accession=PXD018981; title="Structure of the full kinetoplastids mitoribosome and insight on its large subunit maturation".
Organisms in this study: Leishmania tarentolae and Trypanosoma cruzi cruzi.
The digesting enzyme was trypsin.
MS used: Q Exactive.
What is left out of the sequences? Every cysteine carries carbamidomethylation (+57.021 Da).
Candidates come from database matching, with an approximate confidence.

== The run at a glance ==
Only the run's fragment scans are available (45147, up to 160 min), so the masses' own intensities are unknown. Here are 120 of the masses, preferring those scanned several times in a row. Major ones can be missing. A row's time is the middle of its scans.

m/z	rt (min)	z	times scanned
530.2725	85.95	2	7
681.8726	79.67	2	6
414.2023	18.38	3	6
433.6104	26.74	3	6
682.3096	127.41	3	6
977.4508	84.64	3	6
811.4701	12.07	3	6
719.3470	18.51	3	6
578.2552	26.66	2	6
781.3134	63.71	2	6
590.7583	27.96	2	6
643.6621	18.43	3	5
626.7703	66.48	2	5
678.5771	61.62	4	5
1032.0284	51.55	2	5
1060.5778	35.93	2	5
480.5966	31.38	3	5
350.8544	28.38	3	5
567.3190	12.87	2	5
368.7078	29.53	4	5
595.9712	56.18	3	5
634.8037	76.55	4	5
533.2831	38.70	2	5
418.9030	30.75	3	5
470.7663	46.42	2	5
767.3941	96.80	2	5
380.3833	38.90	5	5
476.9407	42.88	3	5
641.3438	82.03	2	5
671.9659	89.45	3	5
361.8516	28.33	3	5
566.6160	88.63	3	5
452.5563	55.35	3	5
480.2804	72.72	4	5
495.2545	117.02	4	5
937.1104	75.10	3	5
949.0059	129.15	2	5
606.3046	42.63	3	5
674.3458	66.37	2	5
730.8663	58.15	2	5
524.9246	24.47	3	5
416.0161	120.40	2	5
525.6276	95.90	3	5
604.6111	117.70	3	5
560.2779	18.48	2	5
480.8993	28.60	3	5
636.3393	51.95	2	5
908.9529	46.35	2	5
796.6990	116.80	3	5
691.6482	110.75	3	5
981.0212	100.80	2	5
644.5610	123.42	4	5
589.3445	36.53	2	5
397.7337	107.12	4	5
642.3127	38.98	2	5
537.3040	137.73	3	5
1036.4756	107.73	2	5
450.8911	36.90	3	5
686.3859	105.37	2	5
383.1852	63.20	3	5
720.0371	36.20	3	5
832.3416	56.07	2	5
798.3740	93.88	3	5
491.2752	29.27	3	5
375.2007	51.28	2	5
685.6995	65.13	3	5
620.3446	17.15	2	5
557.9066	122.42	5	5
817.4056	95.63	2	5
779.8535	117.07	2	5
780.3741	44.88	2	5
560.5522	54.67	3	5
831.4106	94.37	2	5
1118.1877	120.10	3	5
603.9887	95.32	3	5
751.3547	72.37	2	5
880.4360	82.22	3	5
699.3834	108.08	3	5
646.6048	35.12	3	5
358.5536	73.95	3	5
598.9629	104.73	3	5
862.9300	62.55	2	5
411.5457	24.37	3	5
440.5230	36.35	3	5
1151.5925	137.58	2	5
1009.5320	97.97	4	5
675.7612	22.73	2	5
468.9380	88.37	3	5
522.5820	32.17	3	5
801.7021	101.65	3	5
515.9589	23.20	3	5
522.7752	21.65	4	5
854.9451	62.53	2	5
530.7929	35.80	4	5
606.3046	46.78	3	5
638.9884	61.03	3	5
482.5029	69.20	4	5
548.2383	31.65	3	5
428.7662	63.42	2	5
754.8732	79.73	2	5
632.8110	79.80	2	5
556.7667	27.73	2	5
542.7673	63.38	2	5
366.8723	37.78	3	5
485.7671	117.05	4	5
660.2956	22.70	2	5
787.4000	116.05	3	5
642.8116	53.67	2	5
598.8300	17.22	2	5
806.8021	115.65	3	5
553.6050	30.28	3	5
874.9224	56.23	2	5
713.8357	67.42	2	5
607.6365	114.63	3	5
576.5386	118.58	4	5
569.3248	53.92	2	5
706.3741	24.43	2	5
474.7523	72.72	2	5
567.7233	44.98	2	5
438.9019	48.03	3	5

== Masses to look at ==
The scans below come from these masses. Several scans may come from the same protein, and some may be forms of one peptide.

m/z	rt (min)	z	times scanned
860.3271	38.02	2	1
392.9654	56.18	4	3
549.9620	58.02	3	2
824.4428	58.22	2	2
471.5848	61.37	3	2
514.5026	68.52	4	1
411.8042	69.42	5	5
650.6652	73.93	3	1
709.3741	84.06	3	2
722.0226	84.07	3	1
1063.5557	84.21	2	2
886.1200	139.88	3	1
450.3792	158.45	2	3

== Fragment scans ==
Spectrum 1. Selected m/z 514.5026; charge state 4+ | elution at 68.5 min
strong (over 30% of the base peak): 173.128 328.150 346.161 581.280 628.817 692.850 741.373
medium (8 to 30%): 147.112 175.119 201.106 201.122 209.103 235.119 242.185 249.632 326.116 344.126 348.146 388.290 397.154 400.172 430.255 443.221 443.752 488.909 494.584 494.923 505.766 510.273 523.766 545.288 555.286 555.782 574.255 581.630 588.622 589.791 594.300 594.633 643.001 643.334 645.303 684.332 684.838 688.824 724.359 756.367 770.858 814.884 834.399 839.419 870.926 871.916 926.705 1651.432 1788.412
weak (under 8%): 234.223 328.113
Proposed peptide: AHHPMPQFNRPEVAMHR
Confidence: 0.99
Protein: Uncharacterized protein (C3747_136g108, A0A2V2W9E3, Trypanosoma cruzi)
Peak assignments:
m/z 175.119: y1
m/z 839.419: y7
m/z 555.286: y9++
m/z 628.817: y10++
m/z 692.850: y11++
m/z 741.373: y12++
m/z 494.584: y12+++
m/z 209.103: b2
m/z 346.161: b3
m/z 574.255: b5
m/z 724.359: y6-H2O
m/z 684.332: y11-NH3++
m/z 328.150: b3-H2O
m/z 643.334: int. PQFNR
m/z 494.923: y12+++ 13C
m/z 684.838: y11-NH3++ 13C

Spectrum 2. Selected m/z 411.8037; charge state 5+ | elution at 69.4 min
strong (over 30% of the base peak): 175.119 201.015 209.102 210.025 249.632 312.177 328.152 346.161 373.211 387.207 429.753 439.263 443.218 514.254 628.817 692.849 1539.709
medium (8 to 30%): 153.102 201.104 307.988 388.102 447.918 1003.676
The same neutral mass as scan 1, at another charge. The peaks in common include scan 1's b2, b3, y1, y10++ and y11++.
Proposed peptide: AHHPMPQFNRPEVAMHR
Confidence: 0.99
Protein: Uncharacterized protein (C3747_136g108, A0A2V2W9E3, Trypanosoma cruzi)
Peak assignments:
m/z 175.119: y1
m/z 312.177: y2
m/z 514.254: y4
m/z 628.817: y10++
m/z 692.849: y11++
m/z 209.102: b2
m/z 346.161: b3
m/z 443.218: b4
m/z 328.152: b3-H2O

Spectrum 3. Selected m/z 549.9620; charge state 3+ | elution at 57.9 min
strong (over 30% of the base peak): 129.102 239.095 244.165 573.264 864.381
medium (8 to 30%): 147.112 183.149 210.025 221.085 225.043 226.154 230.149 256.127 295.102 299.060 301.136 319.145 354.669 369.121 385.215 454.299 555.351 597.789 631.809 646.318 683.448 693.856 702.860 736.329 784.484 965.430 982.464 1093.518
Proposed peptide: DSVRDYQTKTPLPK
Confidence: 0.99
Protein: Uncharacterized protein (C3747_136g108, A0A2V2W9E3, Trypanosoma cruzi)
Peak assignments:
m/z 147.112: y1
m/z 244.165: y2
m/z 454.299: y4
m/z 555.351: y5
m/z 683.448: y6
m/z 784.484: y7
m/z 573.264: b5
m/z 736.329: b6
m/z 864.381: b7
m/z 965.430: b8
m/z 1093.518: b9
m/z 597.789: b10++
m/z 646.318: b11++
m/z 702.860: b12++
m/z 129.102: y1-H2O
m/z 226.154: y2-H2O
m/z 693.856: b12-H2O++
m/z 230.149: int. TK

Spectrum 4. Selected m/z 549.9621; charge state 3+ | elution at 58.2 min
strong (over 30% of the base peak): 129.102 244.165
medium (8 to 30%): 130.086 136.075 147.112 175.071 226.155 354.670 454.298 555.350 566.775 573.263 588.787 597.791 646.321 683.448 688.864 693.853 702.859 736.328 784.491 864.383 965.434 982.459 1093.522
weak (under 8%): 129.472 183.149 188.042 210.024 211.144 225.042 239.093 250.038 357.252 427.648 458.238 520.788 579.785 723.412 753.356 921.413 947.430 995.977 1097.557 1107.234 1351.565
Same precursor as scan 3 and at about the same time. The peaks in common include that scan's b11++, b12++, y1, y2, y4, y5, y6 and y7.
Proposed peptide: DSVRDYQTKTPLPK
Confidence: 0.99
Protein: Uncharacterized protein (C3747_136g108, A0A2V2W9E3, Trypanosoma cruzi)
Peak assignments:
m/z 147.112: y1
m/z 244.165: y2
m/z 357.252: y3
m/z 454.298: y4
m/z 555.350: y5
m/z 683.448: y6
m/z 784.491: y7
m/z 723.412: y12++
m/z 458.238: b4
m/z 573.263: b5
m/z 736.328: b6
m/z 864.383: b7
m/z 965.434: b8
m/z 1093.522: b9
m/z 597.791: b10++
m/z 646.321: b11++
m/z 702.859: b12++
m/z 129.102: y1-H2O
m/z 130.086: y1-NH3
m/z 226.155: y2-H2O
m/z 947.430: b8-H2O
m/z 588.787: b10-H2O++
m/z 693.853: b12-H2O++
m/z 175.071: a2
m/z 183.149: int. PL-CO
m/z 211.144: int. PL
m/z 136.075: Imm-Y

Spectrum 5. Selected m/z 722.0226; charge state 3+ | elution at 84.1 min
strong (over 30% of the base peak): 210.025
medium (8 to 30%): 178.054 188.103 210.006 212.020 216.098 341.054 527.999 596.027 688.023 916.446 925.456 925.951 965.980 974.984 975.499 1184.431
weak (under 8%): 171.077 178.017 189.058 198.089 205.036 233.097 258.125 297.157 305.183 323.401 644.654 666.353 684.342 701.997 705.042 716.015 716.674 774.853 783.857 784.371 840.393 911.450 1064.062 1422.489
Proposed peptide: NTVGLLPAHMWETDKKTGK + a calcium ion in place of two protons (+37.947 Da) (site open)
Confidence: 0.40
Protein: Uncharacterized protein (C3747_136g108, A0A2V2W9E3, Trypanosoma cruzi), if the peptide is right
Peak assignments:
m/z 305.183: y3
m/z 783.857: y13++
m/z 840.393: y14++
m/z 925.456: y16++
m/z 974.984: y17++
m/z 216.098: b2
m/z 774.853: y13-H2O++
m/z 916.446: y16-H2O++
m/z 965.980: y17-H2O++
m/z 198.089: b2-H2O
m/z 297.157: b3-H2O
m/z 188.103: a2
m/z 716.015: precursor-H2O+++
m/z 925.951: y16++ 13C

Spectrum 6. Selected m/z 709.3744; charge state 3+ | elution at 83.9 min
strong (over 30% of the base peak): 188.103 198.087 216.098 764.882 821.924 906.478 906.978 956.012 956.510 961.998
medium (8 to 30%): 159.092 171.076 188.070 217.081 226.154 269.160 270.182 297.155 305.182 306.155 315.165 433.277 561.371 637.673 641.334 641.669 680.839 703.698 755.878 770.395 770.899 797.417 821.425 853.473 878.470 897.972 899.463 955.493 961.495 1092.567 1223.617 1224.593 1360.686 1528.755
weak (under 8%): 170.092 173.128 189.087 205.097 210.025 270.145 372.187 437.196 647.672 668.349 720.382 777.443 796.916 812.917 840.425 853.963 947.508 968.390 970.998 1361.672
Proposed peptide: NTVGLLPAHMWETDKKTGK
Confidence: 0.99
Protein: Uncharacterized protein (C3747_136g108, A0A2V2W9E3, Trypanosoma cruzi)
Peak assignments:
m/z 305.182: y3
m/z 433.277: y4
m/z 561.371: y5
m/z 777.443: y7
m/z 1092.567: y9
m/z 1223.617: y10
m/z 680.839: y11++
m/z 1528.755: y13
m/z 764.882: y13++
m/z 821.425: y14++
m/z 956.012: y17++
m/z 637.673: y17+++
m/z 216.098: b2
m/z 315.165: b3
m/z 372.187: b4
m/z 961.998: b17++
m/z 755.878: y13-H2O++
m/z 812.917: y14-NH3++
m/z 897.972: y16-NH3++
m/z 947.508: y17-NH3++
m/z 198.087: b2-H2O
m/z 297.155: b3-H2O
m/z 188.103: a2
m/z 703.698: precursor-NH3+++
m/z 189.087: int. TD-CO
m/z 217.081: int. TD
m/z 270.182: int. VGL
m/z 306.155: int. PAH
m/z 437.196: int. PAHM
m/z 159.092: Imm-W
m/z 821.924: y14++ 13C
m/z 956.510: y17++ 13C

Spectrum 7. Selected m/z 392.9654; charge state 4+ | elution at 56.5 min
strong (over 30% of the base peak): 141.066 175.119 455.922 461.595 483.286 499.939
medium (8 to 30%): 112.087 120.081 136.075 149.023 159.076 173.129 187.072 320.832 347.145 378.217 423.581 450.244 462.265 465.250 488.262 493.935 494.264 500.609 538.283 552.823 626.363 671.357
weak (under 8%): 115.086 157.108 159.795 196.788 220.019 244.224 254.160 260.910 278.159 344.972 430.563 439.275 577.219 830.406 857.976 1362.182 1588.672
Proposed peptide: ADNFRPLSISHRR
Confidence: 0.99
Protein: Uncharacterized protein (C3747_136g108, A0A2V2W9E3, Trypanosoma cruzi)
Peak assignments:
m/z 175.119: y1
m/z 278.159: y4++
m/z 378.217: y6++
m/z 483.286: y8++
m/z 423.581: y10+++
m/z 461.595: y11+++
m/z 499.939: y12+++
m/z 187.072: b2
m/z 157.108: y1-H2O
m/z 538.283: y4-NH3
m/z 552.823: y9-NH3++
m/z 626.363: y10-NH3++
m/z 159.076: a2
m/z 254.160: int. RP
m/z 112.087: Imm-R-NH3
m/z 120.081: Imm-F

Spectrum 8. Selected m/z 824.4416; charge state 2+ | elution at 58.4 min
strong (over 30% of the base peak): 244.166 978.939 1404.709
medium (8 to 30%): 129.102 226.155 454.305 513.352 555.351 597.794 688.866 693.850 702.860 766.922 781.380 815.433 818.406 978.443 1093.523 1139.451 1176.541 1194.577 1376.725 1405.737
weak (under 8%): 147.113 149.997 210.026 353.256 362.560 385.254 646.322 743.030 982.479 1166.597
The same neutral mass as scan 4, in a different charge state and at about the same time. Recurring here: scan 4's b9, b10++, b11++, b12++, y1, y2, y4 and y5.
Proposed peptide: DSVRDYQTKTPLPK
Confidence: 0.90
Protein: Uncharacterized protein (C3747_136g108, A0A2V2W9E3, Trypanosoma cruzi)
Peak assignments:
m/z 147.113: y1
m/z 244.166: y2
m/z 454.305: y4
m/z 555.351: y5
m/z 766.922: y13++
m/z 1093.523: b9
m/z 1194.577: b10
m/z 597.794: b10++
m/z 646.322: b11++
m/z 1404.709: b12
m/z 702.860: b12++
m/z 129.102: y1-H2O
m/z 226.155: y2-H2O
m/z 1176.541: b10-H2O
m/z 693.850: b12-H2O++
m/z 1376.725: a12
m/z 815.433: precursor-H2O++

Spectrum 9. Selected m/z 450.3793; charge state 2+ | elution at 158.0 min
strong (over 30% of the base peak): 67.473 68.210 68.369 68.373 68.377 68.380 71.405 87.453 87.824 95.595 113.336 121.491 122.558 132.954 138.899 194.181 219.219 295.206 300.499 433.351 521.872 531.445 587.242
Proposed peptide: no confident match

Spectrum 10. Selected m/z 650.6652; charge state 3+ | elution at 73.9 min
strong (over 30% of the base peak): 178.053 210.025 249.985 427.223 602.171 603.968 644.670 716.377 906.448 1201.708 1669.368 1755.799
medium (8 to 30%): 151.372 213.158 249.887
Proposed peptide: unassigned

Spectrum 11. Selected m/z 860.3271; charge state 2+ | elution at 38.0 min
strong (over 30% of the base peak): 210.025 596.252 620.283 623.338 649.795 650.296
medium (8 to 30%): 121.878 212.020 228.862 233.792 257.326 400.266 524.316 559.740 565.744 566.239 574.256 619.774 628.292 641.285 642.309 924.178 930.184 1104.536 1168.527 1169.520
Proposed peptide: not identified

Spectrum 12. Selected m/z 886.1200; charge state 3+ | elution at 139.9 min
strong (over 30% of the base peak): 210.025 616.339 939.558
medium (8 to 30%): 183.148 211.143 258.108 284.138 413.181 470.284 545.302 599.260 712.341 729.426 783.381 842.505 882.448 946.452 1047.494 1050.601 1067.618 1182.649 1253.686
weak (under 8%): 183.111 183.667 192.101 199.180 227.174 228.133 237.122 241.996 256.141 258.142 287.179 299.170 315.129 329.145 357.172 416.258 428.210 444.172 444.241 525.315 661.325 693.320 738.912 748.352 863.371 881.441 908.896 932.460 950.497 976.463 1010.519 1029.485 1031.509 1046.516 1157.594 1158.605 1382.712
Proposed peptide: YTPWEWIAVQEADQPLIAEQIR
Confidence: 0.99
Protein: Uncharacterized protein (C3747_136g108, A0A2V2W9E3, Trypanosoma cruzi)
Peak assignments:
m/z 416.258: y3
m/z 545.302: y4
m/z 616.339: y5
m/z 729.426: y6
m/z 842.505: y7
m/z 939.558: y8
m/z 470.284: y8++
m/z 1067.618: y9
m/z 1182.649: y10
m/z 1253.686: y11
m/z 1382.712: y12
m/z 863.371: b6
m/z 976.463: b7
m/z 1047.494: b8
m/z 1050.601: y9-NH3
m/z 525.315: y9-H2O++
m/z 1029.485: b8-H2O
m/z 237.122: a2
m/z 183.148: int. PL-CO
m/z 199.180: int. LI-CO
m/z 211.143: int. PL
m/z 227.174: int. LI
m/z 228.133: int. VQ
m/z 256.141: int. PW-CO
m/z 258.108: int. QE
m/z 284.138: int. PW
m/z 299.170: int. AVQ
m/z 315.129: int. ADQ
m/z 329.145: int. QEA
m/z 413.181: int. PWE
m/z 428.210: int. AVQE
m/z 444.172: int. QEAD
m/z 599.260: int. PWEW
m/z 712.341: int. PWEWI
m/z 783.381: int. PWEWIA

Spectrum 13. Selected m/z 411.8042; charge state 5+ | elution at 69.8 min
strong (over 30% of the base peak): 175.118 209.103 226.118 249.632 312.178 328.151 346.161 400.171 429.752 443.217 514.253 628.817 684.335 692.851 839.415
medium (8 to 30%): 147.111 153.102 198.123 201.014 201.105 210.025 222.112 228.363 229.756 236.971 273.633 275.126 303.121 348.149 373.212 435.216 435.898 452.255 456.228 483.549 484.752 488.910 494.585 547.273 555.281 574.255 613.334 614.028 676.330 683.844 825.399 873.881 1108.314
Same precursor as scan 2 and at about the same time. Shared peaks include that scan's b2, b3, b4, y1, y2, y4, y10++ and y11++.
Proposed peptide: AHHPMPQFNRPEVAMHR
Confidence: 0.99
Protein: Uncharacterized protein (C3747_136g108, A0A2V2W9E3, Trypanosoma cruzi)
Peak assignments:
m/z 175.118: y1
m/z 312.178: y2
m/z 514.253: y4
m/z 839.415: y7
m/z 555.281: y9++
m/z 628.817: y10++
m/z 692.851: y11++
m/z 494.585: y12+++
m/z 209.103: b2
m/z 346.161: b3
m/z 443.217: b4
m/z 222.112: b4++
m/z 574.255: b5
m/z 683.844: y11-H2O++
m/z 684.335: y11-NH3++
m/z 328.151: b3-H2O
m/z 198.123: int. PQ-CO
m/z 226.118: int. PQ
m/z 275.126: int. HH

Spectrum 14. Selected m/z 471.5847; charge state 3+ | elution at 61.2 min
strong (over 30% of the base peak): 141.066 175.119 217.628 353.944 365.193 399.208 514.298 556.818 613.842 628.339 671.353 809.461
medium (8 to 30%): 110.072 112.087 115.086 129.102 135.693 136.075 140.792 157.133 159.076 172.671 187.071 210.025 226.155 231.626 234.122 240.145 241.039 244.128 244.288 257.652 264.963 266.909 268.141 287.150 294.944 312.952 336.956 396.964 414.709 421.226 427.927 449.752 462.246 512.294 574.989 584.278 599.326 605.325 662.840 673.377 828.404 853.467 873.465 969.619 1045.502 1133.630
Proposed peptide: ADNFRPLSISHR
Confidence: 0.99
Protein: Uncharacterized protein (C3747_136g108, A0A2V2W9E3, Trypanosoma cruzi)
Peak assignments:
m/z 175.119: y1
m/z 399.208: y3
m/z 512.294: y4
m/z 599.326: y5
m/z 809.461: y7
m/z 556.818: y9++
m/z 613.842: y10++
m/z 671.353: y11++
m/z 187.071: b2
m/z 605.325: y10-NH3++
m/z 662.840: y11-NH3++
m/z 159.076: a2
m/z 110.072: Imm-H
m/z 112.087: Imm-R-NH3

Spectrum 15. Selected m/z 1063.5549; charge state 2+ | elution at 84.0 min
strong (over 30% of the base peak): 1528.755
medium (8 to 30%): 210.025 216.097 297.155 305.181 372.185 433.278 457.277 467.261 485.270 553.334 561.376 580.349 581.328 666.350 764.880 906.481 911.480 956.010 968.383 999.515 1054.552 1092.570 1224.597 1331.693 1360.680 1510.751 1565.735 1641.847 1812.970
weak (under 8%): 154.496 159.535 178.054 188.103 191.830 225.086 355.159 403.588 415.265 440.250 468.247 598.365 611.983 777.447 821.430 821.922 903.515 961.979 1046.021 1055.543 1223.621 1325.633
Same neutral mass as scan 6, in a different charge state and at about the same time. The peaks in common include scan 6's y5, y7, y9, y10, y13, y13++, y14++ and y17++.
Proposed peptide: NTVGLLPAHMWETDKKTGK
Confidence: 0.99
Protein: Uncharacterized protein (C3747_136g108, A0A2V2W9E3, Trypanosoma cruzi)
Peak assignments:
m/z 305.181: y3
m/z 433.278: y4
m/z 561.376: y5
m/z 777.447: y7
m/z 906.481: y8
m/z 1092.570: y9
m/z 1223.621: y10
m/z 1360.680: y11
m/z 1528.755: y13
m/z 764.880: y13++
m/z 1641.847: y14
m/z 821.430: y14++
m/z 956.010: y17++
m/z 216.097: b2
m/z 372.185: b4
m/z 485.270: b5
m/z 598.365: b6
m/z 903.515: b9
m/z 1565.735: b14
m/z 911.480: b16++
m/z 961.979: b17++
m/z 415.265: y4-H2O
m/z 1510.751: y13-H2O
m/z 297.155: b3-H2O
m/z 355.159: b4-NH3
m/z 467.261: b5-H2O
m/z 468.247: b5-NH3
m/z 580.349: b6-H2O
m/z 581.328: b6-NH3
m/z 188.103: a2
m/z 457.277: a5
m/z 1054.552: precursor-H2O++

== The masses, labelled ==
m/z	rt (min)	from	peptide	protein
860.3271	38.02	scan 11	unknown	-
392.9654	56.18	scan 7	ADNFRPLSISHRR	Uncharacterized protein (A0A2V2W9E3)
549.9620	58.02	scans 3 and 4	DSVRDYQTKTPLPK	Uncharacterized protein (A0A2V2W9E3)
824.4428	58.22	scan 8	DSVRDYQTKTPLPK	Uncharacterized protein (A0A2V2W9E3)
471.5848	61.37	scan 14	ADNFRPLSISHR	Uncharacterized protein (A0A2V2W9E3)
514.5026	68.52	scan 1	AHHPMPQFNRPEVAMHR	Uncharacterized protein (A0A2V2W9E3)
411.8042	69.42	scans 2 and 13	AHHPMPQFNRPEVAMHR	Uncharacterized protein (A0A2V2W9E3)
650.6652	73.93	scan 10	unknown	-
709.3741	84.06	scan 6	NTVGLLPAHMWETDKKTGK	Uncharacterized protein (A0A2V2W9E3)
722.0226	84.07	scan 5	NTVGLLPAHMWETDKKTGK, carrying a calcium ion in place of two protons (+37.947 Da) at an undetermined site (only a guess)	Uncharacterized protein (A0A2V2W9E3), if the peptide is right
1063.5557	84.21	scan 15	NTVGLLPAHMWETDKKTGK	Uncharacterized protein (A0A2V2W9E3)
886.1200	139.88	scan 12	YTPWEWIAVQEADQPLIAEQIR	Uncharacterized protein (A0A2V2W9E3)
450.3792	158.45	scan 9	unknown	-

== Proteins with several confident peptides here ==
- Scans 1, 2, 3, 4, 6, 7, 8, 12, 13, 14 and 15: 6 peptides of Uncharacterized protein (C3747_136g108, A0A2V2W9E3, Trypanosoma cruzi). These scans cover residues 1013-1025, 1036-1057, 1117-1152 and 1158-1171 of its 1175 residues. Scan 5 may belong here too.